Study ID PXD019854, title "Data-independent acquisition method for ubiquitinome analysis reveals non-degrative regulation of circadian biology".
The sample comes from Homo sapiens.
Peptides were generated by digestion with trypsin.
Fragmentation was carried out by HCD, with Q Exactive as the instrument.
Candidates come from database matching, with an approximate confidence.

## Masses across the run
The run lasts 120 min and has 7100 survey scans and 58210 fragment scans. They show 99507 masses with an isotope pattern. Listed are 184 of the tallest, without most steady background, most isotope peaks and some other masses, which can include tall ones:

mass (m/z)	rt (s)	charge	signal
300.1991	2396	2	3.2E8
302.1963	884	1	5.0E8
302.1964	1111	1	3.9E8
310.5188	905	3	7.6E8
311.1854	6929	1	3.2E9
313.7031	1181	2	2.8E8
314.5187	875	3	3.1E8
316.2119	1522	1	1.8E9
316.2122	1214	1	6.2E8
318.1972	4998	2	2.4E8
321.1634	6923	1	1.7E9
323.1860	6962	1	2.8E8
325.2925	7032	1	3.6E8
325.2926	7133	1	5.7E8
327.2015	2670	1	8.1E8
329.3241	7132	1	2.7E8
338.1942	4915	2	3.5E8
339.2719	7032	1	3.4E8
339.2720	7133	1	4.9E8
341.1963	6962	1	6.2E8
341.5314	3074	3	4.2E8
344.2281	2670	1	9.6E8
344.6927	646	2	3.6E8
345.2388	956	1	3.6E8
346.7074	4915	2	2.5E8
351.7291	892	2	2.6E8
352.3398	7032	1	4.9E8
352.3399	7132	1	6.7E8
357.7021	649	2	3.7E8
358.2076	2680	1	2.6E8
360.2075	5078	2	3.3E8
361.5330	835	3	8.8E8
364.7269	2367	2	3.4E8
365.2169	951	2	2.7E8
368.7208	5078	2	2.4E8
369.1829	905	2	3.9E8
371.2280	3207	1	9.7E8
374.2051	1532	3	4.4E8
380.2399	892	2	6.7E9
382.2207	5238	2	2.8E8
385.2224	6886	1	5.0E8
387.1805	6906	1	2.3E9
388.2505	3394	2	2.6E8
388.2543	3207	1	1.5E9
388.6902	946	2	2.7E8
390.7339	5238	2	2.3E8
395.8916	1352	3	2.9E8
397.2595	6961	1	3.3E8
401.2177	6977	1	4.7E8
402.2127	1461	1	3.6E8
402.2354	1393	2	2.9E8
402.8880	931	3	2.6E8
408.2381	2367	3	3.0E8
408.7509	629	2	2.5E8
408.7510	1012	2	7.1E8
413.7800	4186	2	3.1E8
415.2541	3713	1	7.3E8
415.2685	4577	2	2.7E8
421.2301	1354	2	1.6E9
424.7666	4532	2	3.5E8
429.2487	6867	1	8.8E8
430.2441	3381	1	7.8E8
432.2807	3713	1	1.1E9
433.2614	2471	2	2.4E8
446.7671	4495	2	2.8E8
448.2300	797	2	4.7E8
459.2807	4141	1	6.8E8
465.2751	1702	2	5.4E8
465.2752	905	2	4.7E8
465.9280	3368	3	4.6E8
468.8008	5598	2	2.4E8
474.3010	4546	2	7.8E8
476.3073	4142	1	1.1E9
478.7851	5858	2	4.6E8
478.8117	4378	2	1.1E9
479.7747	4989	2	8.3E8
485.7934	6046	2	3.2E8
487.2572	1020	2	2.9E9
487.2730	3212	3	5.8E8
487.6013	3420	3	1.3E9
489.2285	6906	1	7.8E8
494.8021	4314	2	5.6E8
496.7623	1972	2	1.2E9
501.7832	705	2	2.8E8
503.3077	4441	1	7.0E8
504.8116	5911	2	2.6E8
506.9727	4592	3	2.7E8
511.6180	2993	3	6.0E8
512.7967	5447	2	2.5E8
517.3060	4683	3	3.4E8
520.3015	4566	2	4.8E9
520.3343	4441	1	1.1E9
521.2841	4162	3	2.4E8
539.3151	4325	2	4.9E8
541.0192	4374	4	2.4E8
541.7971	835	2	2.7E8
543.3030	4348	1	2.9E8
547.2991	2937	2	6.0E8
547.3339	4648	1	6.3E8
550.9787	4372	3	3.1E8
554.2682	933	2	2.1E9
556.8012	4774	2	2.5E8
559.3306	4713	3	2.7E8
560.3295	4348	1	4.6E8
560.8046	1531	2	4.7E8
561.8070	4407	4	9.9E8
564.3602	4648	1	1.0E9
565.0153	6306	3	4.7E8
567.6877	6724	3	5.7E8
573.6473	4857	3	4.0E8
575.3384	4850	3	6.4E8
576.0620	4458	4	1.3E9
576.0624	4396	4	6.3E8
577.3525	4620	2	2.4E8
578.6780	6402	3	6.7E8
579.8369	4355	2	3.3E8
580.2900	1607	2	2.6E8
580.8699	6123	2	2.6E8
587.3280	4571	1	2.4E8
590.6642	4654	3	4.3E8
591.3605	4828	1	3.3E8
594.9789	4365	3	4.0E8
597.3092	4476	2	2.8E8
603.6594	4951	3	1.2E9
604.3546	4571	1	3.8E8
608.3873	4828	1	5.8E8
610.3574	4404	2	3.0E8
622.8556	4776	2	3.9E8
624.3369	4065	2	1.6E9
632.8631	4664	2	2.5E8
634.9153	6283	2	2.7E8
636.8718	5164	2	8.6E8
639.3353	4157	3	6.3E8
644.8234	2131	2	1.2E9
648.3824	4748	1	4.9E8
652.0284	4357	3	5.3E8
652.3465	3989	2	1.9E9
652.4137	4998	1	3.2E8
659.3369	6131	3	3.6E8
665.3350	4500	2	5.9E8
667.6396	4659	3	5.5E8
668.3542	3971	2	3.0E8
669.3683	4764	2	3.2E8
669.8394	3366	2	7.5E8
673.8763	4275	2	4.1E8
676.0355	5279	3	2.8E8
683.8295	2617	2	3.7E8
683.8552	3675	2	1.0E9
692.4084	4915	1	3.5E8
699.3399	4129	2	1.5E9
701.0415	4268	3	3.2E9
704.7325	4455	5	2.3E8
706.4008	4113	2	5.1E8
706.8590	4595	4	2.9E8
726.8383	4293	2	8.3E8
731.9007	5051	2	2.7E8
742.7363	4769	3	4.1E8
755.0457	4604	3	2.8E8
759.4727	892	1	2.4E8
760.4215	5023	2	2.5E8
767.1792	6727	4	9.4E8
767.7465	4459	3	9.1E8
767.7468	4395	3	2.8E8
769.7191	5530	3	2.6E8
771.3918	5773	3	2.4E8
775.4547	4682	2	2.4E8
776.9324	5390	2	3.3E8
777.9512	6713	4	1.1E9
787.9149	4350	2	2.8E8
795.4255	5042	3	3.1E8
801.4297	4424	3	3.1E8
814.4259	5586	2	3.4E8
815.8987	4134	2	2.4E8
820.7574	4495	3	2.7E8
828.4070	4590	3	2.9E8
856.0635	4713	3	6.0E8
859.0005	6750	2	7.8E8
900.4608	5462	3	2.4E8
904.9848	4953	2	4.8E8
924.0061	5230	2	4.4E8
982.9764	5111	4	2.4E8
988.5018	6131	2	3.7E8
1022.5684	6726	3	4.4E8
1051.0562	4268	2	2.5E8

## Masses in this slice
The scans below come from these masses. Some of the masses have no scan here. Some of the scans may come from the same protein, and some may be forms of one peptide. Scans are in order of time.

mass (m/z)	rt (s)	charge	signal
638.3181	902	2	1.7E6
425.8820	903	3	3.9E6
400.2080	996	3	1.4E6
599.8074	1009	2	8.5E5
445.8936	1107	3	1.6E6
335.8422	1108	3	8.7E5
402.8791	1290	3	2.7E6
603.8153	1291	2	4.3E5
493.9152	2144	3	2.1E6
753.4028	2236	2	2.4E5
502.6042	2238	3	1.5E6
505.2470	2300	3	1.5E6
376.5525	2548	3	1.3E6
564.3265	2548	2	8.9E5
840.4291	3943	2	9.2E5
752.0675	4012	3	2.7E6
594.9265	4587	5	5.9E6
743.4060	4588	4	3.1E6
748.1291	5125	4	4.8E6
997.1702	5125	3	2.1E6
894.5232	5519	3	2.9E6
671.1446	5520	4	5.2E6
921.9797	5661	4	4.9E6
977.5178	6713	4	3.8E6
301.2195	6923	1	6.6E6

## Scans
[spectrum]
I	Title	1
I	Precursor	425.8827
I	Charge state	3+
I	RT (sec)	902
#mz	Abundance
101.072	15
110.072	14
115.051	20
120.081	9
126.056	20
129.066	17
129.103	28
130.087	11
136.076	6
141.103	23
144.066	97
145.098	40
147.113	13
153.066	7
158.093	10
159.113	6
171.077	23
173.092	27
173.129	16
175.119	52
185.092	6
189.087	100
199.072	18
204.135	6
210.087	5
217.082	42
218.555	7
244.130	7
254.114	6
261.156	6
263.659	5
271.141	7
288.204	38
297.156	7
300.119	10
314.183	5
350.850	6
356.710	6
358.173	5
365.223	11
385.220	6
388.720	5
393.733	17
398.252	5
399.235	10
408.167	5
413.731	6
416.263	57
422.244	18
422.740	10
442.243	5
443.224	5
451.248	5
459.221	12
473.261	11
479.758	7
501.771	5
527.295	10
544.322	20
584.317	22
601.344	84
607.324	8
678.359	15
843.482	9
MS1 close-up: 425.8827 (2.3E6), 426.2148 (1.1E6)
Possible identities:
1) DTTDK[+114.0429]GQQLR - very strong
Annotated peaks: 189.087 (a2) | 601.344 (y5) | 416.263 (y3) | 175.119 (y1) | 217.082 (b2) | 288.204 (y2) | 584.317 (y5-NH3) | 544.322 (y4) | 199.072 (b2-H2O) | 422.244 (y6^2+) | 101.072 (Imm-Q) | 459.221 (int TDK[+114.0429]) | 399.235 (y3-NH3) | 158.093 (y1-NH3) | 527.295 (y4-NH3) | 300.119 (b3-H2O) | 843.482 (y6) | 479.758 (y7^2+) | 413.731 (y6-NH3^2+) | 358.173 (int DK[+114.0429]) | 398.252 (y3-H2O)

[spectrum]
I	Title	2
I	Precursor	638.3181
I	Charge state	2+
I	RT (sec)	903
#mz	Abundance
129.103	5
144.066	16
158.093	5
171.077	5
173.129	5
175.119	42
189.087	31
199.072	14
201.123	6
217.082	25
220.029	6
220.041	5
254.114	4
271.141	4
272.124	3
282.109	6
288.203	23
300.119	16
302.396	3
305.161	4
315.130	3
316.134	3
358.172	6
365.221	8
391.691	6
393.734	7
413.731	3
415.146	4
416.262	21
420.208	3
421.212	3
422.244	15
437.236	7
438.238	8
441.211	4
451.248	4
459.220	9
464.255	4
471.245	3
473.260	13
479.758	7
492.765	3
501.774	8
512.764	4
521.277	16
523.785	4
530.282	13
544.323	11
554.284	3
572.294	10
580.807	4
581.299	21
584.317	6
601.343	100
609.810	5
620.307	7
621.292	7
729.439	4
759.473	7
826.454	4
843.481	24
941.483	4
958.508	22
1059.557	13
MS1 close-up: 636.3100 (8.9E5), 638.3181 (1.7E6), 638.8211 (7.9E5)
Same neutral mass as scan 1, at another charge and at about the same time. Shared peaks include scan 1's y1, y2, y3, y4, y5, y6, y6^2+ and y7^2+.
Possible identities:
1) DTTDK[+114.0429]GQQLR - very strong
Annotated peaks: 601.343 (y5) | 175.119 (y1) | 189.087 (a2) | 217.082 (b2) | 843.481 (y6) | 288.203 (y2) | 958.508 (y7) | 416.262 (y3) | 521.277 (y8-H2O^2+) | 300.119 (b3-H2O) | 422.244 (y6^2+) | 199.072 (b2-H2O) | 1059.557 (y8) | 530.282 (y8^2+) | 544.323 (y4) | 572.294 (y9-NH3^2+) | 459.220 (int TDK[+114.0429]) | 479.758 (y7^2+) | 358.172 (int DK[+114.0429]) | 584.317 (y5-NH3) | 158.093 (y1-NH3) | 580.807 (y9^2+) | 415.146 (b4-H2O) | 441.211 (int TDK[+114.0429]-H2O) | 826.454 (y6-NH3) | 941.483 (y7-NH3) | 471.245 (y7-NH3^2+) | 413.731 (y6-NH3^2+)

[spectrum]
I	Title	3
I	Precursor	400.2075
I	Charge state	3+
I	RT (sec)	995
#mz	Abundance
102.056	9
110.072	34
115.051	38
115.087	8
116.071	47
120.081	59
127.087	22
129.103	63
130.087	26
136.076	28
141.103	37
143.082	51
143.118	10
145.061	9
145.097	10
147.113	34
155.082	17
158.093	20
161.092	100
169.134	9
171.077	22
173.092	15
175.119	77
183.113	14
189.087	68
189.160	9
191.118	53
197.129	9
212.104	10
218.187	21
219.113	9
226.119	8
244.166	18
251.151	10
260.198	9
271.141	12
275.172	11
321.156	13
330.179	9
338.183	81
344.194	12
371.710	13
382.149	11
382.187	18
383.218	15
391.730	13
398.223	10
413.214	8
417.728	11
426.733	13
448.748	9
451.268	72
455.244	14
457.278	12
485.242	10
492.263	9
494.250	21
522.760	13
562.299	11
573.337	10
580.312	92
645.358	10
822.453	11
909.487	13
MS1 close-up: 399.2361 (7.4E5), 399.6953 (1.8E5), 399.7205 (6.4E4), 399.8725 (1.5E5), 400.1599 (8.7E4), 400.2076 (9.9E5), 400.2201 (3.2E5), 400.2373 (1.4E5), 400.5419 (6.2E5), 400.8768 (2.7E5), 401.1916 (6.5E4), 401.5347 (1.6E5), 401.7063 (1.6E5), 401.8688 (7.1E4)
Possible identities:
1) TSTSK[+114.0429]ELYR - very strong
Annotated peaks: 161.092 (a2) | 580.312 (y4) | 338.183 (y2) | 175.119 (y1) | 451.268 (y3) | 189.087 (b2) | 136.076 (Imm-Y) | 171.077 (b2-H2O) | 158.093 (y1-NH3) | 455.244 (y6^2+) | 321.156 (y2-NH3) | 909.487 (y6) | 822.453 (y5) | 562.299 (y4-H2O) | 102.056 (Imm-E) | 330.179 (int SK[+114.0429])

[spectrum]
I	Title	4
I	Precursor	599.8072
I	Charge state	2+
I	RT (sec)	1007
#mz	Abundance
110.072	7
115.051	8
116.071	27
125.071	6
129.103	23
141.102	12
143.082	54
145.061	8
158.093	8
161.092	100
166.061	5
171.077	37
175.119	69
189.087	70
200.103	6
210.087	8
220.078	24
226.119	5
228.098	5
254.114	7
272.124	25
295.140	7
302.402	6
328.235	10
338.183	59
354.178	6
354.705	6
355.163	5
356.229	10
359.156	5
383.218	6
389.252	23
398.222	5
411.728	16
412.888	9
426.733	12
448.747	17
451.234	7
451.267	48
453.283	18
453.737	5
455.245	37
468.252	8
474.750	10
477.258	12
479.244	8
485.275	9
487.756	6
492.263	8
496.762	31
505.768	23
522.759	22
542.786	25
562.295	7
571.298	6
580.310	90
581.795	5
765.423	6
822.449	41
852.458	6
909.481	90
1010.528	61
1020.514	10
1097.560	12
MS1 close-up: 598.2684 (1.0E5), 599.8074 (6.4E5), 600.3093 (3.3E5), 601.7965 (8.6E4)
The same neutral mass as scan 3, at another charge and at about the same time. Shared peaks include scan 3's b2, y1, y2, y3, y4, y5, y6 and y6^2+.
Possible identities:
1) TSTSK[+114.0429]ELYR - very strong
Annotated peaks: 161.092 (a2) | 909.481 (y6) | 580.310 (y4) | 189.087 (b2) | 175.119 (y1) | 1010.528 (y7) | 338.183 (y2) | 451.267 (y3) | 822.449 (y5) | 171.077 (b2-H2O) | 455.245 (y6^2+) | 496.762 (y7-H2O^2+) | 272.124 (b3-H2O) | 505.768 (y7^2+) | 411.728 (y5^2+) | 1097.560 (y8) | 485.275 (int K[+114.0429]EL) | 158.093 (y1-NH3) | 562.295 (y4-H2O) | 359.156 (b4-H2O)

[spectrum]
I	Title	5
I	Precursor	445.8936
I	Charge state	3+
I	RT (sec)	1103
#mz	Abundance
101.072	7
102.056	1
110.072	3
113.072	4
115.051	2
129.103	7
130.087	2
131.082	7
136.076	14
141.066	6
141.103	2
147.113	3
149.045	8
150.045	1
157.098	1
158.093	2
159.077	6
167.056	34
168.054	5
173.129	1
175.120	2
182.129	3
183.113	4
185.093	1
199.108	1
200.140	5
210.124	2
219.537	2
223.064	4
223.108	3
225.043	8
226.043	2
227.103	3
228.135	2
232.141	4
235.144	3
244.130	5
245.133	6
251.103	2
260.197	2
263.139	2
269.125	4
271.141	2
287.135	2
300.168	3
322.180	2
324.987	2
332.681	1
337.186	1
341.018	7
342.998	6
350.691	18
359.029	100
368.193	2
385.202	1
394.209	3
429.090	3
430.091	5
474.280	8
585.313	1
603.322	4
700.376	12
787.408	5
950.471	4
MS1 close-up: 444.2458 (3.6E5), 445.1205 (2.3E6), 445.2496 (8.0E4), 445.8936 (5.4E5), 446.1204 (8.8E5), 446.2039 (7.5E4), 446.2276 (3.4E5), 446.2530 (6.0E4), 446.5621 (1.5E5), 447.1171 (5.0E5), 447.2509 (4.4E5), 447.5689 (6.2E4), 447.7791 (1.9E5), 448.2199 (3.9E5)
Possible identities:
1) GTQVYSPEK[+114.0429]GR - very strong
Annotated peaks: 350.691 (y5^2+) | 136.076 (Imm-Y) | 700.376 (y5) | 474.280 (y3) | 131.082 (a2) | 101.072 (Imm-Q) | 141.066 (b2-H2O) | 159.077 (b2) | 787.408 (y6) | 603.322 (y4) | 232.141 (y2) | 269.125 (b3-H2O) | 950.471 (y7) | 394.209 (y6^2+) | 175.120 (y1) | 287.135 (b3) | 368.193 (b4-H2O) | 158.093 (y1-NH3) | 585.313 (y4-H2O) | 102.056 (Imm-E) | 385.202 (y6-H2O^2+)

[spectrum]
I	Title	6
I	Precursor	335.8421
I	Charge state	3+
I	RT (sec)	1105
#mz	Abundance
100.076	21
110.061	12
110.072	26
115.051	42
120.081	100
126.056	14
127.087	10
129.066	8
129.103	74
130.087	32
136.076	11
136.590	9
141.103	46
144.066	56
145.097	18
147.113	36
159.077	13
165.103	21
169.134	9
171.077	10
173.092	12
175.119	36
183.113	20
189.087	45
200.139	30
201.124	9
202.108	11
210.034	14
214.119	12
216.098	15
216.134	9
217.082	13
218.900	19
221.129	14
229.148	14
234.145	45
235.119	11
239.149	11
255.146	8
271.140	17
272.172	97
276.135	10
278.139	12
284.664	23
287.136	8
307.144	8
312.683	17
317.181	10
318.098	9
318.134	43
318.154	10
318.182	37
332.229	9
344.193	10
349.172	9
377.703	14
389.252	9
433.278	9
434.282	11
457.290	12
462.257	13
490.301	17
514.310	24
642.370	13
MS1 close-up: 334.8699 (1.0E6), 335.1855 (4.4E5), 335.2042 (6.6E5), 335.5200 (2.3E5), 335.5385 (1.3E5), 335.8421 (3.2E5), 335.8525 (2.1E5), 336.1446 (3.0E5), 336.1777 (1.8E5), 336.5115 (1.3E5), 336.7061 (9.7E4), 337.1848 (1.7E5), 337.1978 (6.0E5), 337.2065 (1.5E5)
Possible identities:
1) DTFQK[+114.0429]PR - moderate
Annotated peaks: 120.081 (Imm-F) | 272.172 (y2) | 189.087 (a2) | 175.119 (y1) | 514.310 (y3) | 217.082 (b2) | 642.370 (y4) | 136.590 (y2^2+) | 255.146 (y2-NH3)

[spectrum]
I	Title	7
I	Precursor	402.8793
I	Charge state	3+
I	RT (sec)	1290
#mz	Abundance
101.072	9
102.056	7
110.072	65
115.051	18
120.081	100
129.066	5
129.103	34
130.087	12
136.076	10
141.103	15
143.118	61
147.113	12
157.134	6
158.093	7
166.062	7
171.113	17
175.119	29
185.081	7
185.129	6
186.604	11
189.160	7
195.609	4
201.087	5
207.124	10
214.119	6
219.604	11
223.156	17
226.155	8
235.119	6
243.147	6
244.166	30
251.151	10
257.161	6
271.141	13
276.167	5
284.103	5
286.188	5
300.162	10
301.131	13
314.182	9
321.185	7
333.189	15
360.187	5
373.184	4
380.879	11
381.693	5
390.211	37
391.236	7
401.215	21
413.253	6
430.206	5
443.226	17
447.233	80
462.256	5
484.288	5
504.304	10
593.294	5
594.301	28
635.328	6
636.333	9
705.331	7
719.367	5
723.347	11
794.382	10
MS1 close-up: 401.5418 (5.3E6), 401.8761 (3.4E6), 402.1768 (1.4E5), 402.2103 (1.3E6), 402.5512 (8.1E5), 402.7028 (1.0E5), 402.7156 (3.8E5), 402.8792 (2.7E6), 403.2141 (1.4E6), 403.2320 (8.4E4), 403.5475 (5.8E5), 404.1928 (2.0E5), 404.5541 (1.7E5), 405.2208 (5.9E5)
Possible identities:
1) AVK[+114.0429]AEFGGGTR - very strong
Annotated peaks: 120.081 (Imm-F) | 447.233 (y5) | 143.118 (a2) | 390.211 (y4) | 175.119 (y1) | 594.301 (y6) | 115.051 (int GG) | 443.226 (int K[+114.0429]AE) | 171.113 (b2) | 333.189 (y3) | 186.604 (y4-H2O^2+) | 723.347 (y7) | 794.382 (y8) | 314.182 (int K[+114.0429]A) | 158.093 (y1-NH3) | 102.056 (Imm-E) | 705.331 (y7-H2O) | 413.253 (b3) | 276.167 (y2) | 201.087 (int AE) | 430.206 (y5-NH3) | 484.288 (b4) | 286.188 (int K[+114.0429]A-CO) | 195.609 (y4^2+) | 373.184 (y4-NH3)

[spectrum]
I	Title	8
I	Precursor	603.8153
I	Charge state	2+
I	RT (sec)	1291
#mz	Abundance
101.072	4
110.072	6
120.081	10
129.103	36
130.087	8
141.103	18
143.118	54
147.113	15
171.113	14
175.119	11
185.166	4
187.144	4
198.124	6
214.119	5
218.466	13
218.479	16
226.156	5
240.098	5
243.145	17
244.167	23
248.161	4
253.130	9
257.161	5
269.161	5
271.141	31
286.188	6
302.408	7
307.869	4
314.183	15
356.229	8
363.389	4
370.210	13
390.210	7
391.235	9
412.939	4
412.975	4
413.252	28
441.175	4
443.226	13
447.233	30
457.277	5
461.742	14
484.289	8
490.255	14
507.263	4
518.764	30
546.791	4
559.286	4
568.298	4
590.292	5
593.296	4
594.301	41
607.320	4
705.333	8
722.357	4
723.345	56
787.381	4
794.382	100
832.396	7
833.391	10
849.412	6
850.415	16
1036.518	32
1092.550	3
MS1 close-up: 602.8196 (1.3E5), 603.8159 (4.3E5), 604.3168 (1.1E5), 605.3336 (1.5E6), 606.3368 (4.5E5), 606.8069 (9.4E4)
Same neutral mass as scan 7, in a different charge state and at about the same time. Recurring here: scan 7's b3, b4, y1, y4, y5, y6, y7 and y8.
Possible identities:
1) AVK[+114.0429]AEFGGGTR - very strong
Annotated peaks: 794.382 (y8) | 723.345 (y7) | 143.118 (a2) | 594.301 (y6) | 1036.518 (y9) | 447.233 (y5) | 518.764 (y9^2+) | 413.252 (b3) | 314.183 (int K[+114.0429]A) | 171.113 (b2) | 443.226 (int K[+114.0429]AE) | 175.119 (y1) | 120.081 (Imm-F) | 484.289 (b4) | 705.333 (y7-H2O) | 390.210 (y4) | 286.188 (int K[+114.0429]A-CO) | 590.292 (int K[+114.0429]AEF) | 568.298 (y10^2+)

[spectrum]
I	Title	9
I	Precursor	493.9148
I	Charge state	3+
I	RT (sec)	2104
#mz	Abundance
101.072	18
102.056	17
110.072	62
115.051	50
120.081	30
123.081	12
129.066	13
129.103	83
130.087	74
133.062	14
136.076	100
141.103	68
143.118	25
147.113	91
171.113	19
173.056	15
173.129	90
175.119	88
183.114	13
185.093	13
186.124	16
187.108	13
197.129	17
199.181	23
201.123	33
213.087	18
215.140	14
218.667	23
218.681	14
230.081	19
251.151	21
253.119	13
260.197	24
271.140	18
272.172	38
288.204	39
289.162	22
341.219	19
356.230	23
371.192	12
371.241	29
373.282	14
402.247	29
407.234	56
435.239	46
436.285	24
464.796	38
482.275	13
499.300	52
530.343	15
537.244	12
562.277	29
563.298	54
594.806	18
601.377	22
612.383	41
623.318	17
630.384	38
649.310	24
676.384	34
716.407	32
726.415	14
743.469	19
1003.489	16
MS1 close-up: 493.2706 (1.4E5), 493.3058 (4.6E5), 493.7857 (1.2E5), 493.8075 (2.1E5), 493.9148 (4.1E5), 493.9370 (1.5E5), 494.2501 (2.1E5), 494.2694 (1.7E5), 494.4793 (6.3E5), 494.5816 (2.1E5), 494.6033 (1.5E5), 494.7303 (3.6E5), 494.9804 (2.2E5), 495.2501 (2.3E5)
Possible identities:
1) IGK[+114.0429]DEM[+15.9949]LQM[+15.9949]IR - very strong
Annotated peaks: 175.119 (y1) | 563.298 (y4) | 499.300 (y4-CH4SO) | 435.239 (y3) | 612.383 (y5-CH4SO) | 288.204 (y2) | 676.384 (y5) | 371.241 (y3-CH4SO) | 143.118 (a2) | 171.113 (b2) | 101.072 (Imm-Q) | 102.056 (Imm-E) | 1003.489 (y8-CH4SO)

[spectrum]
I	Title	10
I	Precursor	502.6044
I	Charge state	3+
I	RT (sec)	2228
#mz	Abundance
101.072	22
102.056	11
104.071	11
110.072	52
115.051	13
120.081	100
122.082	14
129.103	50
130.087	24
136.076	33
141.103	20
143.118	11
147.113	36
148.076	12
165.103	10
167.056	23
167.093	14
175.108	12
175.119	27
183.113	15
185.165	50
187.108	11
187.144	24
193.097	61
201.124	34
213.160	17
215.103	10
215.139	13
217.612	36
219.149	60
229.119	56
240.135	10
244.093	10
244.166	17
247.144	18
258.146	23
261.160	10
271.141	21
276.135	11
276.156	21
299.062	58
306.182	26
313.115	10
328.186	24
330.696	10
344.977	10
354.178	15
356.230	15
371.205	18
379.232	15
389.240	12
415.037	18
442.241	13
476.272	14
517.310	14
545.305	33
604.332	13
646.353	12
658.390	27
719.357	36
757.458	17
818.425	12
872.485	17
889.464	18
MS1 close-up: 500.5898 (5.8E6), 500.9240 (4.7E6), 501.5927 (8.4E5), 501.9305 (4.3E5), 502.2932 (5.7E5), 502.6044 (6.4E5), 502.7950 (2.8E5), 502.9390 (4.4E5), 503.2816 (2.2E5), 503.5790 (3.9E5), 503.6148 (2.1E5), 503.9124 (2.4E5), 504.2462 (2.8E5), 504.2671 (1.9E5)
Possible identities:
1) VFQK[+114.0429]AVDQSIEK - very strong
Annotated peaks: 120.081 (Imm-F) | 219.149 (a2) | 129.103 (y1-H2O) | 147.113 (y1) | 719.357 (y6) | 130.087 (y1-NH3) | 258.146 (y2-H2O) | 101.072 (Imm-Q) | 276.156 (y2) | 247.144 (b2) | 889.464 (y8) | 476.272 (y4) | 604.332 (y5) | 442.241 (int QK[+114.0429]A) | 389.240 (y3) | 818.425 (y7) | 102.056 (Imm-E)

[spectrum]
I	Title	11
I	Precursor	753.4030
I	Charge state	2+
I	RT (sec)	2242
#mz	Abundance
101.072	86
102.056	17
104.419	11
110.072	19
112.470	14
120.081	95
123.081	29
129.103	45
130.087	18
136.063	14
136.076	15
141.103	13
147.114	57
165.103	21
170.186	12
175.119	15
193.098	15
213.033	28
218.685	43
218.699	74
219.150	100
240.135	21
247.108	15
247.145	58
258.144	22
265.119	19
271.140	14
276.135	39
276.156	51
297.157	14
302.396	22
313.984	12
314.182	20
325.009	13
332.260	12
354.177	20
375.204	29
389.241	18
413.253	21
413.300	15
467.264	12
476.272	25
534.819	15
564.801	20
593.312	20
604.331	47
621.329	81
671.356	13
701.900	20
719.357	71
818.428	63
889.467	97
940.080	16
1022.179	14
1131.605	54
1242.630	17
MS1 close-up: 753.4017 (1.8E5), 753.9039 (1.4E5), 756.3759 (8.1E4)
Same neutral mass as scan 10, at another charge and at about the same time. Recurring here: that scan's y1, y2, y3, y4, y5, y6, y7 and y8.
Possible identities:
1) VFQK[+114.0429]AVDQSIEK - very strong
Annotated peaks: 219.150 (a2) | 889.467 (y8) | 120.081 (Imm-F) | 101.072 (Imm-Q) | 621.329 (y10-H2O^2+) | 719.357 (y6) | 818.428 (y7) | 247.145 (b2) | 147.114 (y1) | 1131.605 (y9) | 276.156 (y2) | 604.331 (y5) | 129.103 (y1-H2O) | 276.135 (int FQ) | 375.204 (b3) | 476.272 (y4) | 258.144 (y2-H2O) | 413.253 (int K[+114.0429]AV) | 314.182 (int K[+114.0429]A) | 130.087 (y1-NH3) | 389.241 (y3) | 1242.630 (y10-NH3) | 102.056 (Imm-E) | 671.356 (b5-NH3)

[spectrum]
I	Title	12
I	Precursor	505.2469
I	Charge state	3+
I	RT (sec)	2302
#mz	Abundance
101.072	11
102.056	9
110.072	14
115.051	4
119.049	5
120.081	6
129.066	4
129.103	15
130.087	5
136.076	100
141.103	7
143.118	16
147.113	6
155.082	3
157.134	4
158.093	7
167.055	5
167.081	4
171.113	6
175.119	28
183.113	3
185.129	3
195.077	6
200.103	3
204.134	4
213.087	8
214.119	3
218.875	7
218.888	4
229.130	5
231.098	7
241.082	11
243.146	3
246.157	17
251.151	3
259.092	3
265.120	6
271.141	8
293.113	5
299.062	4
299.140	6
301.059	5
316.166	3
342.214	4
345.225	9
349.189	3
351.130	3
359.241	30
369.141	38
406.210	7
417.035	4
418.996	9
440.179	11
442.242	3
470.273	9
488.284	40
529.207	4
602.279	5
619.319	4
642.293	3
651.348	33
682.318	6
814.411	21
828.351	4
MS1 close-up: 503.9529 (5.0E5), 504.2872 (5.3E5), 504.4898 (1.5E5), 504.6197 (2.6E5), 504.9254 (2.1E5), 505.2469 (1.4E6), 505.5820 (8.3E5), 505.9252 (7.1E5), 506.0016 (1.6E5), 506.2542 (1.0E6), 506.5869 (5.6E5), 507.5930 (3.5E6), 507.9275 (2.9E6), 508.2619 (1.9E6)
Possible identities:
1) EEQAK[+114.0429]YYELAR - very strong
Annotated peaks: 136.076 (Imm-Y) | 488.284 (y4) | 369.141 (b3-H2O) | 651.348 (y5) | 359.241 (y3) | 175.119 (y1) | 814.411 (y6) | 246.157 (y2) | 101.072 (Imm-Q) | 440.179 (b4-H2O) | 241.082 (b2-H2O) | 470.273 (y4-H2O) | 102.056 (a1) | 231.098 (a2) | 158.093 (y1-NH3) | 406.210 (int K[+114.0429]Y) | 682.318 (b5-H2O) | 265.120 (int YE-CO) | 229.130 (y2-NH3) | 293.113 (int YE) | 342.214 (y3-NH3) | 157.134 (int LA-CO) | 619.319 (y9-H2O^2+) | 259.092 (b2) | 442.242 (int QAK[+114.0429]) | 200.103 (int QA) | 185.129 (int LA)

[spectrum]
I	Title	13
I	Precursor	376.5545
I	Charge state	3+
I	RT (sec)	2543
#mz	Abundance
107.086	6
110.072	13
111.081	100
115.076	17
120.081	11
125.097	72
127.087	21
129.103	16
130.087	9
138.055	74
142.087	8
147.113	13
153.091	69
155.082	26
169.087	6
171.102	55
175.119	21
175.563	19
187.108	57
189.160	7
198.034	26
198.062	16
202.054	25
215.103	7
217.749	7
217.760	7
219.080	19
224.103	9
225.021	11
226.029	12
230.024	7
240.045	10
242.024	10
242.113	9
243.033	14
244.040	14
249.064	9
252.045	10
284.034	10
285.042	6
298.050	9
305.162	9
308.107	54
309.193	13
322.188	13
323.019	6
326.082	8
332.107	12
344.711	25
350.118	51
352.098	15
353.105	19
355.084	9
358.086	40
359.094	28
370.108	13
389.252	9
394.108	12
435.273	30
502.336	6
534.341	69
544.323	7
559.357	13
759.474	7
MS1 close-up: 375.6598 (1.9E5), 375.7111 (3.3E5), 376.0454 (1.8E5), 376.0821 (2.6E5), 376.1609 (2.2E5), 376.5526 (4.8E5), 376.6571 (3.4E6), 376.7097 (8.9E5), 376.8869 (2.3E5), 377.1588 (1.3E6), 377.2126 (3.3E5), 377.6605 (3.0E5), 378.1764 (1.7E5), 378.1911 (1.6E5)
Possible identities:
1) DVGPSLGLK[+114.0429]K - strong
Annotated peaks: 187.108 (a2) | 129.103 (y1-H2O) | 559.357 (y4) | 147.113 (y1) | 130.087 (y1-NH3) | 389.252 (y2) | 215.103 (b2) | 759.474 (y6) | 502.336 (y3)

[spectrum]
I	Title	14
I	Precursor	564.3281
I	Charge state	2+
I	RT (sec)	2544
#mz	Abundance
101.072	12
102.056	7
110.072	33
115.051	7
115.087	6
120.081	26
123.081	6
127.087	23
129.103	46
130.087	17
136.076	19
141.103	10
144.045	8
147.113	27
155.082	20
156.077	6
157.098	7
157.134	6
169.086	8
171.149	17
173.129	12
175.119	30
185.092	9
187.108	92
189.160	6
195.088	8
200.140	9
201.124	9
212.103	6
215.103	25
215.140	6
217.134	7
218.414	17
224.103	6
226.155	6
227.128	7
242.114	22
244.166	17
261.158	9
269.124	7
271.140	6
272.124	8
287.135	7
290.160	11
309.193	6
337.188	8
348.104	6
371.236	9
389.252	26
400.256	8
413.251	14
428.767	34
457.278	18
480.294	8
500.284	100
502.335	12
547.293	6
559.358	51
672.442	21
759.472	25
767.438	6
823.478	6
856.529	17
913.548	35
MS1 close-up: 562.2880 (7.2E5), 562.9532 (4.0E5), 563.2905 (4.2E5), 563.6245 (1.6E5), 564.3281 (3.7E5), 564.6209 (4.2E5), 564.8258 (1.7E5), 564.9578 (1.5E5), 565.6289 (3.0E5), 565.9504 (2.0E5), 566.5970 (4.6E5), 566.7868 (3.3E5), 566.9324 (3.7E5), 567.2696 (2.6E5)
The same neutral mass as scan 13, in a different charge state and at about the same time. Shared peaks include that scan's b2, y1, y2, y3, y4 and y6.
Possible identities:
1) DVGPSLGLK[+114.0429]K - very strong
Annotated peaks: 187.108 (a2) | 559.358 (y4) | 129.103 (y1-H2O) | 913.548 (y8) | 428.767 (y7^2+) | 147.113 (y1) | 389.252 (y2) | 759.472 (y6) | 215.103 (b2) | 242.114 (int GPS) | 672.442 (y5) | 457.278 (y8^2+) | 856.529 (y7) | 130.087 (y1-NH3) | 413.251 (int GLK[+114.0429]) | 502.335 (y3) | 371.236 (y6-H2O^2+) | 272.124 (b3) | 224.103 (int GPS-H2O)

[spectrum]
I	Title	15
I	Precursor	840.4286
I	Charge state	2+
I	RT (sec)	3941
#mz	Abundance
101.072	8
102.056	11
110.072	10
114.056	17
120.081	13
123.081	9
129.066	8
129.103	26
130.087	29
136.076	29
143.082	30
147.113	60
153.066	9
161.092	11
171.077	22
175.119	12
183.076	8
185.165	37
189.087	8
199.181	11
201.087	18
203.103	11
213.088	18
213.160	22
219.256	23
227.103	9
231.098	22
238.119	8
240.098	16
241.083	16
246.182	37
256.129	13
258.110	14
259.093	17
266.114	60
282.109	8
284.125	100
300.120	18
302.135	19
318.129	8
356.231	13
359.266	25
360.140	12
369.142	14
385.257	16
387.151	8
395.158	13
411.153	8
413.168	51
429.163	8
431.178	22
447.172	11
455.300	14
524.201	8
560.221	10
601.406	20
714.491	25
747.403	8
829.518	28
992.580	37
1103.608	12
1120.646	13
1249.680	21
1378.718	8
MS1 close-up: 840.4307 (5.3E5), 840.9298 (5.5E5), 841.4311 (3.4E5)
Possible identities:
1) [+42.0106]-ASTEEQYDLK[+114.0429]IVK - very strong
Annotated peaks: 284.125 (b3-H2O) | 147.113 (y1) | 413.168 (b4-H2O) | 992.580 (y7) | 185.165 (int IV-CO) | 246.182 (y2) | 136.076 (Imm-Y) | 130.087 (y1-NH3) | 829.518 (y6) | 129.103 (y1-H2O) | 714.491 (y5) | 359.266 (y3) | 431.178 (b4) | 171.077 (int ST-H2O) | 231.098 (int TE) | 213.160 (int IV) | 1249.680 (y9) | 601.406 (y4) | 302.135 (b3) | 201.087 (b2) | 300.120 (int STE-H2O) | 213.088 (int TE-H2O) | 259.093 (int EE) | 114.056 (b1) | 241.083 (int EE-H2O) | 240.098 (int EQ-H2O) | 258.110 (int EQ) | 369.142 (int EEQ-H2O) | 455.300 (int K[+114.0429]IV) | 1120.646 (y8) | 356.231 (int LK[+114.0429]) | 360.140 (int TEE) | 1103.608 (y8-NH3) | 102.056 (Imm-E) | 161.092 (int ST-CO) | 203.103 (int TE-CO) | 447.172 (int STEE) | 560.221 (b5) | 189.087 (int ST) | 183.076 (b2-H2O) | 1378.718 (y10) | 387.151 (int EEQ) | 318.129 (int STE) | 101.072 (Imm-Q)

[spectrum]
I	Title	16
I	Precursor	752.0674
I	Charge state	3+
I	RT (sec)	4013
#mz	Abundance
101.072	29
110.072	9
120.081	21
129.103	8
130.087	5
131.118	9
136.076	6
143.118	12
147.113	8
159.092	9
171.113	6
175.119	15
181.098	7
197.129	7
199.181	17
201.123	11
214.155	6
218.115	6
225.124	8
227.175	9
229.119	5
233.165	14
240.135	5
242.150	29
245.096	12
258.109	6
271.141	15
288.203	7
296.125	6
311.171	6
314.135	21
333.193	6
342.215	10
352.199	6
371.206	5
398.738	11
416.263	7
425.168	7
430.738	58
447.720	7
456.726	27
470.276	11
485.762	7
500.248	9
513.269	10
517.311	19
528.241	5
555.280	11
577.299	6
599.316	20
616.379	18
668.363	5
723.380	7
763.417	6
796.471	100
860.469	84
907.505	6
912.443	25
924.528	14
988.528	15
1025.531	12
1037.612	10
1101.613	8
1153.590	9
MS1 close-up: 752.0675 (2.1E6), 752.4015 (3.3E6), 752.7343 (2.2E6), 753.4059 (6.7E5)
Possible identities:
1) VK[+114.0429]QEPTDIQLQPM[+15.9949]VTQLR - very strong
Annotated peaks: 796.471 (y7-CH4SO) | 860.469 (y7) | 430.738 (y7^2+) | 242.150 (int IQ) | 101.072 (Imm-Q) | 456.726 (b7^2+) | 912.443 (b7) | 314.135 (int PTD) | 599.316 (b4) | 517.311 (y4) | 616.379 (y5) | 175.119 (y1) | 988.528 (y8) | 924.528 (y8-CH4SO) | 245.096 (int PM[+15.9949]) | 1025.531 (b8) | 201.123 (int VT) | 555.280 (int PTDIQ) | 470.276 (b3) | 398.738 (y7-CH4SO^2+) | 1037.612 (y9-CH4SO) | 513.269 (b8^2+) | 342.215 (b2) | 1153.590 (b9) | 500.248 (int K[+114.0429]QE) | 1101.613 (y9) | 485.762 (y8-H2O^2+) | 447.720 (b7-H2O^2+) | 416.263 (y3) | 288.203 (y2) | 296.125 (int PTD-H2O) | 214.155 (int IQ-CO) | 763.417 (y6) | 258.109 (int QE) | 577.299 (b9^2+) | 371.206 (int K[+114.0429]Q) | 668.363 (int PTDIQL) | 229.119 (int DI)

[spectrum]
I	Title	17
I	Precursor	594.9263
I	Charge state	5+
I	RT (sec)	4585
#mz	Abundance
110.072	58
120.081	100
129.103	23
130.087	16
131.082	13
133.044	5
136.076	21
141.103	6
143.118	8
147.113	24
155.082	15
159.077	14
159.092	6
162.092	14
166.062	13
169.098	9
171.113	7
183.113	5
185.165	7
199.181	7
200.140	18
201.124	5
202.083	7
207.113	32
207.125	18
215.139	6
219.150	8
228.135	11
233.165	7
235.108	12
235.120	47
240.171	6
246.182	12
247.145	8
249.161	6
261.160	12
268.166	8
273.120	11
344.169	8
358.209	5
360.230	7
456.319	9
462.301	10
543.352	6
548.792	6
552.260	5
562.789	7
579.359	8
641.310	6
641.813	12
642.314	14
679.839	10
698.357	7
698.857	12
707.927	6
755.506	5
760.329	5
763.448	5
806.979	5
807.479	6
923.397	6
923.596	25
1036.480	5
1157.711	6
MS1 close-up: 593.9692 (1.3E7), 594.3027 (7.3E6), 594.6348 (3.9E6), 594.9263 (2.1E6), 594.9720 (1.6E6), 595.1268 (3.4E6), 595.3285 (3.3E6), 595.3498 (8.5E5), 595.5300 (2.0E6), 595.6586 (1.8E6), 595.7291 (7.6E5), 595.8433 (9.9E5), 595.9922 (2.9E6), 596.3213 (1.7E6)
Possible identities:
1) FSPHM[+15.9949]VAPAHPGLPTSGIPHPAIVSPIVK - strong
Annotated peaks: 120.081 (Imm-F) | 110.072 (Imm-H) | 235.120 (int PH) | 207.113 (a2) | 923.596 (y9) | 147.113 (y1) | 129.103 (y1-H2O) | 207.125 (int PH-CO) | 130.087 (y1-NH3) | 155.082 (int PG) | 246.182 (y2) | 235.108 (b2) | 679.839 (b13^2+) | 462.301 (y9^2+) | 169.098 (int AP) | 456.319 (y4) | 143.118 (int VA-CO) | 579.359 (y11^2+) | 268.166 (int VAP) | 171.113 (int VA) | 141.103 (int AP-CO) | 543.352 (y5) | 1157.711 (y11) | 807.479 (y16^2+ isotope) | 707.927 (y14^2+) | 755.506 (y7) | 806.979 (y16^2+) | 552.260 (b5-CH4SO)

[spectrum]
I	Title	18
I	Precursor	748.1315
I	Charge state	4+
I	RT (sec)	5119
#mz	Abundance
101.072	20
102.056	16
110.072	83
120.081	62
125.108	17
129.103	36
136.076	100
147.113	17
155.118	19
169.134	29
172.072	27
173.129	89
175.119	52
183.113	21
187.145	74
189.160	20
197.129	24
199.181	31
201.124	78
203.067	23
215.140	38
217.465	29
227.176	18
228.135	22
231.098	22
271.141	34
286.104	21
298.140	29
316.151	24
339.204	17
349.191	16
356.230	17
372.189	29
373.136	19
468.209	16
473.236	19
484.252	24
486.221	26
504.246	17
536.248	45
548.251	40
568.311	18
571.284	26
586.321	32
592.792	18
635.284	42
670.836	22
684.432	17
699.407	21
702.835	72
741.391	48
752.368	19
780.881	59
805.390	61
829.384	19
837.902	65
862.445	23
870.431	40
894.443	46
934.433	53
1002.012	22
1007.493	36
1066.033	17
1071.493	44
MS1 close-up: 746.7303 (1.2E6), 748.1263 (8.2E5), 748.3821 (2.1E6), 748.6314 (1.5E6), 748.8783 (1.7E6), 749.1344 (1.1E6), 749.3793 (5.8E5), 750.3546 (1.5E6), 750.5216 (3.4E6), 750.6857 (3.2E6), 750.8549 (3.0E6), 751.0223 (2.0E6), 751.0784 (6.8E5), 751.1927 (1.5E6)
Possible identities:
1) LSDSTLK[+114.0429]ETLLNGVGYLHEGLSPM[+15.9949]ER - very strong
Annotated peaks: 136.076 (Imm-Y) | 173.129 (a2) | 110.072 (Imm-H) | 201.124 (b2) | 187.145 (int TL-CO) | 702.835 (y12^2+) | 837.902 (y15^2+) | 805.390 (y7) | 780.881 (y14^2+) | 934.433 (y8) | 175.119 (y1) | 741.391 (y7-CH4SO) | 894.443 (y16^2+) | 536.248 (y9^2+) | 1071.493 (y9) | 635.284 (y5) | 548.251 (y4) | 870.431 (y8-CH4SO) | 215.140 (int TL) | 1007.493 (y9-CH4SO) | 271.141 (int NGV) | 586.321 (int TLK[+114.0429]E) | 199.181 (int LL-CO) | 372.189 (int K[+114.0429]E) | 298.140 (b3-H2O) | 172.072 (int NG) | 486.221 (b5-H2O) | 571.284 (y5-CH4SO) | 316.151 (b3) | 484.252 (y4-CH4SO) | 197.129 (int TL-H2O) | 862.445 (y16-CH4SO^2+) | 203.067 (int SD) | 231.098 (int ET) | 228.135 (int LN) | 670.836 (y12-CH4SO^2+) | 183.113 (b2-H2O) | 829.384 (y15-NH3^2+) | 752.368 (y13^2+) | 473.236 (int K[+114.0429]ET) | 227.176 (int LL) | 592.792 (y10^2+) | 356.230 (int LK[+114.0429]) | 1066.033 (y19^2+) | 504.246 (y9-CH4SO^2+) | 102.056 (Imm-E)

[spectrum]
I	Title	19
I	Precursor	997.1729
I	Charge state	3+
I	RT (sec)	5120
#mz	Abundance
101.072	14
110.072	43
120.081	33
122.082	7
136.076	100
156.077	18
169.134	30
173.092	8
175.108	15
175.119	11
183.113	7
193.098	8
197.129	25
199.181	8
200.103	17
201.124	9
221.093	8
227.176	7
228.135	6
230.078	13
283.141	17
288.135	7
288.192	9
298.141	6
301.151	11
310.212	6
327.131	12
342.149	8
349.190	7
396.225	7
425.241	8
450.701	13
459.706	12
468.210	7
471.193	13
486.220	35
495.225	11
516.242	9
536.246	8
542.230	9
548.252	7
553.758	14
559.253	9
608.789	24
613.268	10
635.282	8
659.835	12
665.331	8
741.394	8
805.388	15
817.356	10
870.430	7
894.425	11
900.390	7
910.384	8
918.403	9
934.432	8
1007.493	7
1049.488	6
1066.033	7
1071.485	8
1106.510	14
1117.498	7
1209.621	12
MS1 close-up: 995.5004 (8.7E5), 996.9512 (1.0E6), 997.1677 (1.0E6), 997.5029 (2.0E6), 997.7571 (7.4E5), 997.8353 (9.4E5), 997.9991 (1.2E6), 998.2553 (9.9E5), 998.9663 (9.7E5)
The same neutral mass as scan 18, at another charge and at about the same time. The peaks in common include scan 18's y1, y4, y5, y7, y8, y9, y9^2+ and y19^2+.
Possible identities:
1) LSDSTLK[+114.0429]ETLLNGVGYLHEGLSPM[+15.9949]ER - strong
Annotated peaks: 136.076 (Imm-Y) | 110.072 (Imm-H) | 486.220 (b5-H2O) | 805.388 (y7) | 175.119 (y1) | 201.124 (b2) | 635.282 (y5) | 934.432 (y8) | 741.394 (y7-CH4SO) | 1071.485 (y9) | 536.246 (y9^2+) | 1007.493 (y9-CH4SO) | 870.430 (y8-CH4SO) | 1066.033 (y19^2+) | 548.252 (y4) | 183.113 (b2-H2O) | 298.141 (b3-H2O)

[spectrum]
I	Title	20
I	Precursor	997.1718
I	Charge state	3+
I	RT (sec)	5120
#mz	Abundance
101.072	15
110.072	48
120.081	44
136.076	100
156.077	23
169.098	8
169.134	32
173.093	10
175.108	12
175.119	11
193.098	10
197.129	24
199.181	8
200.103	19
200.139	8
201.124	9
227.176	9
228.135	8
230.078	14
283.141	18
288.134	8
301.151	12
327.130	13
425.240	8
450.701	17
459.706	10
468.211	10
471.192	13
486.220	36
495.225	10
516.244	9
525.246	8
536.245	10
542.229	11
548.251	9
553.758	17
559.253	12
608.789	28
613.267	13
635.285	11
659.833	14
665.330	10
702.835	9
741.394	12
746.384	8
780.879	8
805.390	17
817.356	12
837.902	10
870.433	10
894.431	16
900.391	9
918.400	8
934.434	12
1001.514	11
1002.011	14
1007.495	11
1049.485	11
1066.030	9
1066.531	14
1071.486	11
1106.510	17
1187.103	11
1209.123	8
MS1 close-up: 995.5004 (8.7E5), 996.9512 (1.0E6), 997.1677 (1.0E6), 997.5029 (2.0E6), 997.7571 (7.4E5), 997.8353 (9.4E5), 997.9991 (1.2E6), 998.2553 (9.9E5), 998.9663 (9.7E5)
The same precursor as scan 19 and at about the same time. The peaks in common include that scan's y1, y4, y5, y7, y8, y9, y9^2+ and y19^2+.
Possible identities:
1) LSDSTLK[+114.0429]ETLLNGVGYLHEGLSPM[+15.9949]ER - very strong
Annotated peaks: 136.076 (Imm-Y) | 110.072 (Imm-H) | 486.220 (b5-H2O) | 805.390 (y7) | 1002.011 (y18^2+ isotope) | 1066.531 (y19^2+ isotope) | 934.434 (y8) | 741.394 (y7-CH4SO) | 175.119 (y1) | 1071.486 (y9) | 1187.103 (y20^2+) | 1007.495 (y9-CH4SO) | 635.285 (y5) | 1001.514 (y18^2+) | 870.433 (y8-CH4SO) | 536.245 (y9^2+) | 837.902 (y15^2+) | 702.835 (y12^2+) | 548.251 (y4) | 1066.030 (y19^2+) | 201.124 (b2) | 780.879 (y14^2+)

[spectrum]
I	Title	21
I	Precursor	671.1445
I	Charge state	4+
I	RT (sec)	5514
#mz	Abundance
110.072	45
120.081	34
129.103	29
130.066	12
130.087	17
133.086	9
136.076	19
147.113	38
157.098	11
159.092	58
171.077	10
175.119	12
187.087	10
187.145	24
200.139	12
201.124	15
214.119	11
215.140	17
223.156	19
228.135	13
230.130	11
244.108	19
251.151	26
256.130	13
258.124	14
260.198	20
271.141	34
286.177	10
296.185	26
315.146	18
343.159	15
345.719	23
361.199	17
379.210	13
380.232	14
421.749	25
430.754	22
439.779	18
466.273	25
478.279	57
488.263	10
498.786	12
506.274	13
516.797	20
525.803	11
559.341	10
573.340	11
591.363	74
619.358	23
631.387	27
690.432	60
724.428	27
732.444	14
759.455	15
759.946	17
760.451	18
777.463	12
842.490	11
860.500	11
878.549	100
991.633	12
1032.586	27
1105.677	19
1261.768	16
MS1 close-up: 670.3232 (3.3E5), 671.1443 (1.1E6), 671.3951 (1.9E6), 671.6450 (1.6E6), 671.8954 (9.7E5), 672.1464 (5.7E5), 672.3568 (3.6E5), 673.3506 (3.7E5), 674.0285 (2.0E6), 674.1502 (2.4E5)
Possible identities:
1) HIQVLVSTATLAWGVNLPAHTVIIK - very strong
Annotated peaks: 878.549 (y8) | 591.363 (b5) | 690.432 (b6) | 159.092 (Imm-W) | 478.279 (b4) | 110.072 (Imm-H) | 147.113 (y1) | 271.141 (int GVN) | 129.103 (y1-H2O) | 724.428 (y13^2+) | 1032.586 (b10-H2O) | 631.387 (y12^2+) | 296.185 (b5^2+) | 251.151 (b2) | 466.273 (b9-H2O^2+) | 187.145 (y3^2+) | 619.358 (int PAHTVI) | 345.719 (b6^2+) | 430.754 (b8-H2O^2+) | 516.797 (b10-H2O^2+) | 260.198 (y2) | 244.108 (int WG) | 1105.677 (y10) | 223.156 (a2) | 439.779 (y8^2+) | 760.451 (y14^2+ isotope) | 315.146 (int AWG) | 215.140 (int TL) | 361.199 (b3-H2O) | 759.946 (y14^2+) | 130.087 (y1-NH3) | 1261.768 (y12) | 759.455 (b7-H2O) | 201.124 (int TV) | 258.124 (int AW) | 380.232 (b7-H2O^2+) | 379.210 (b3) | 506.274 (int PAHTV) | 228.135 (int QV) | 200.139 (int QV-CO) | 777.463 (b7) | 991.633 (y9) | 157.098 (int GV) | 860.500 (b8-H2O) | 230.130 (int AW-CO) | 525.803 (b10^2+) | 214.119 (int VN) | 286.177 (int ATL)

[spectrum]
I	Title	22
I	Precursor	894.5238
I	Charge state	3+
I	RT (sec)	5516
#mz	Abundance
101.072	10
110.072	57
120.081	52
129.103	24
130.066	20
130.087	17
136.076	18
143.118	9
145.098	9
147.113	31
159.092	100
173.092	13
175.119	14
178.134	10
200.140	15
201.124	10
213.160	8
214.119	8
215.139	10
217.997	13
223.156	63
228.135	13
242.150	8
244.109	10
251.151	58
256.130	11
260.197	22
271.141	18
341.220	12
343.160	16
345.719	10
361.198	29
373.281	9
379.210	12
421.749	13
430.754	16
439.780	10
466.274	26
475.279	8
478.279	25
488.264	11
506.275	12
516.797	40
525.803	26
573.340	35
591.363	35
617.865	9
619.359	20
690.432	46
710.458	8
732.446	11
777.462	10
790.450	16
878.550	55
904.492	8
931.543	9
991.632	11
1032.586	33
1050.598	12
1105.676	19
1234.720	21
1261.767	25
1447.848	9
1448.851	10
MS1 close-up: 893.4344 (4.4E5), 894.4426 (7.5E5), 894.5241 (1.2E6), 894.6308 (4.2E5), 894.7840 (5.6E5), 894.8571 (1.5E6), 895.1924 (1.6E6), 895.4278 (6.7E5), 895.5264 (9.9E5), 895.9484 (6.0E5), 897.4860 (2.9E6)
The same neutral mass as scan 21, at another charge and at about the same time. Recurring here: that scan's b10^2+, y1, y2, y8, y8^2+, y9, y10 and y12.
Possible identities:
1) HIQVLVSTATLAWGVNLPAHTVIIK - very strong
Annotated peaks: 159.092 (Imm-W) | 223.156 (a2) | 251.151 (b2) | 110.072 (Imm-H) | 878.550 (y8) | 690.432 (b6) | 516.797 (b10-H2O^2+) | 591.363 (b5) | 1032.586 (b10-H2O) | 147.113 (y1) | 361.198 (b3-H2O) | 525.803 (b10^2+) | 466.274 (b9-H2O^2+) | 1261.767 (y12) | 478.279 (b4) | 129.103 (y1-H2O) | 260.197 (y2) | 1234.720 (b12) | 619.359 (int PAHTVI) | 1105.676 (y10) | 271.141 (int GVN) | 130.087 (y1-NH3) | 430.754 (b8-H2O^2+) | 200.140 (int QV-CO) | 228.135 (int QV) | 173.092 (int TA) | 506.275 (int PAHTV) | 1050.598 (b10) | 341.220 (int IQV) | 379.210 (b3) | 991.632 (y9) | 439.780 (y8^2+) | 777.462 (b7) | 244.109 (int WG) | 345.719 (b6^2+) | 101.072 (Imm-Q) | 1448.851 (y13 isotope) | 201.124 (int TV) | 215.139 (int TL) | 145.098 (int TA-CO) | 373.281 (y3) | 931.543 (b9-H2O) | 617.865 (b12^2+) | 1447.848 (y13) | 242.150 (int IQ) | 710.458 (y6) | 213.160 (int VL) | 475.279 (b9^2+) | 214.119 (int VN)

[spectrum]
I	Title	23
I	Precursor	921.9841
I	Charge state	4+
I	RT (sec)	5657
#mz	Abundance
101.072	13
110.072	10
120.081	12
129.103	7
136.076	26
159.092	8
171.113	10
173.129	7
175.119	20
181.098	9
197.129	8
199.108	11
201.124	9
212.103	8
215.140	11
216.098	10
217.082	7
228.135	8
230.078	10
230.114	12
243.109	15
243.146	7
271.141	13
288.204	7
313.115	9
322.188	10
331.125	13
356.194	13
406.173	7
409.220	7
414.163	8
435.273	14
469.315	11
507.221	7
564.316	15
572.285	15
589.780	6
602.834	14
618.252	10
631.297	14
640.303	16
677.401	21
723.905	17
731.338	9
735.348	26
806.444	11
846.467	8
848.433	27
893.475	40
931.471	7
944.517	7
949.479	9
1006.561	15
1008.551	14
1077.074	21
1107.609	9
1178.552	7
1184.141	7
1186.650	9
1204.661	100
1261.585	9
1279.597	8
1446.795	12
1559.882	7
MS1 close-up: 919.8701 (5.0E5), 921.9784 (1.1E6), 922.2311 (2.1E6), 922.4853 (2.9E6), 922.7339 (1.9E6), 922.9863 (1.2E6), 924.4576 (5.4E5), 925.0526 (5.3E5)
Possible identities:
1) IASHYYITNDTVQTYNQLLK[+114.0429]PTLSEIELFR - very strong
Annotated peaks: 1204.661 (y10) | 893.475 (y7) | 848.433 (b7) | 735.348 (b6) | 136.076 (Imm-Y) | 677.401 (y5) | 175.119 (y1) | 723.905 (y11^2+) | 640.303 (b11^2+) | 564.316 (y4) | 572.285 (b5) | 1006.561 (y8) | 243.109 (int NQ) | 602.834 (y10^2+) | 435.273 (y3) | 631.297 (b11-H2O^2+) | 356.194 (int NQL) | 331.125 (int TND) | 101.072 (Imm-Q) | 120.081 (Imm-F) | 1446.795 (y11) | 230.114 (int QT) | 215.140 (int IT) | 469.315 (int LLK[+114.0429]) | 806.444 (y6) | 199.108 (int PT) | 216.098 (int TN) | 322.188 (y2) | 110.072 (Imm-H) | 171.113 (int PT-CO) | 230.078 (int ND) | 1186.650 (y10-H2O) | 181.098 (int PT-H2O) | 1107.609 (y9) | 313.115 (int TND-H2O) | 201.124 (int TV) | 949.479 (b8) | 1261.585 (b11-H2O) | 212.103 (int QT-H2O) | 197.129 (int IT-H2O) | 228.135 (int VQ) | 1279.597 (b11) | 217.082 (int DT) | 507.221 (int QTYN) | 173.129 (int TV-CO) | 409.220 (b4) | 406.173 (int YNQ) | 1178.552 (b10) | 1559.882 (y12) | 589.780 (b10^2+)

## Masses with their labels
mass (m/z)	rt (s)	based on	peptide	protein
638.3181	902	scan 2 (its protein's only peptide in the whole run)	DTTDK[+114.0429]GQQLR	EIF2B5 (rests on one peptide)
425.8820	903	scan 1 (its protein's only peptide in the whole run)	DTTDK[+114.0429]GQQLR	EIF2B5 (rests on one peptide)
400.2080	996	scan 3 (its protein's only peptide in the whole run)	TSTSK[+114.0429]ELYR	CEP85 (rests on one peptide)
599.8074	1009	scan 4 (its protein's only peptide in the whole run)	TSTSK[+114.0429]ELYR	CEP85 (rests on one peptide)
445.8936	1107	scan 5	GTQVYSPEK[+114.0429]GR	SNRNP200
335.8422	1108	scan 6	DTFQK[+114.0429]PR (uncertain)	TCF7L1, if the peptide is right
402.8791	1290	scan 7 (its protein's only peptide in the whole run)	AVK[+114.0429]AEFGGGTR	ANO8 (rests on one peptide)
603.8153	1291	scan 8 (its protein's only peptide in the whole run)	AVK[+114.0429]AEFGGGTR	ANO8 (rests on one peptide)
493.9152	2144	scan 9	IGK[+114.0429]DEM[+15.9949]LQM[+15.9949]IR	SMARCA5
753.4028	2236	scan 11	VFQK[+114.0429]AVDQSIEK	SCARB2
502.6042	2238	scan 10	VFQK[+114.0429]AVDQSIEK	SCARB2
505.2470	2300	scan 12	EEQAK[+114.0429]YYELAR	TCF7L1 (or a close relative)
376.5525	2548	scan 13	DVGPSLGLK[+114.0429]K	PARD3
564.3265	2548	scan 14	DVGPSLGLK[+114.0429]K	PARD3
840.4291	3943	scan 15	[+42.0106]-ASTEEQYDLK[+114.0429]IVK	ZSCAN31
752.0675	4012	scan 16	VK[+114.0429]QEPTDIQLQPM[+15.9949]VTQLR	ZSCAN31
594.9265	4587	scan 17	FSPHM[+15.9949]VAPAHPGLPTSGIPHPAIVSPIVK	TCF7L1
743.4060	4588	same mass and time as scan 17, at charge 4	FSPHM[+15.9949]VAPAHPGLPTSGIPHPAIVSPIVK	TCF7L1
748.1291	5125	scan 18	LSDSTLK[+114.0429]ETLLNGVGYLHEGLSPM[+15.9949]ER	SNRNP200
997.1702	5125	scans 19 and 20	LSDSTLK[+114.0429]ETLLNGVGYLHEGLSPM[+15.9949]ER	SNRNP200
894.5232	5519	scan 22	HIQVLVSTATLAWGVNLPAHTVIIK	SNRNP200
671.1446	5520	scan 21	HIQVLVSTATLAWGVNLPAHTVIIK	SNRNP200
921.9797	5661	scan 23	IASHYYITNDTVQTYNQLLK[+114.0429]PTLSEIELFR	SNRNP200
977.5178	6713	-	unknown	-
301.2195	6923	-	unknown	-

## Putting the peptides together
- Scans 5, 18, 19, 20, 21, 22 and 23: 4 peptides of U5 small nuclear ribonucleoprotein 200 kDa helicase (SNRNP200, O75643). These scans cover residues 805-840, 987-1016 and 1604-1629 of its 2136 residues.
- Scans 12 and 17: 2 peptides of Transcription factor 7-like 1 (TCF7L1, Q9HCS4). These scans cover residues 288-316 and 390-400 of its 588 residues. 1 of the peptides could also come from a close relative. Scan 6 may belong here too.
- Scans 15 and 16: 2 peptides of Zinc finger and SCAN domain-containing protein 31 (ZSCAN31, Q96LW9). These scans cover residues 2-14 and 148-165 of its 406 residues.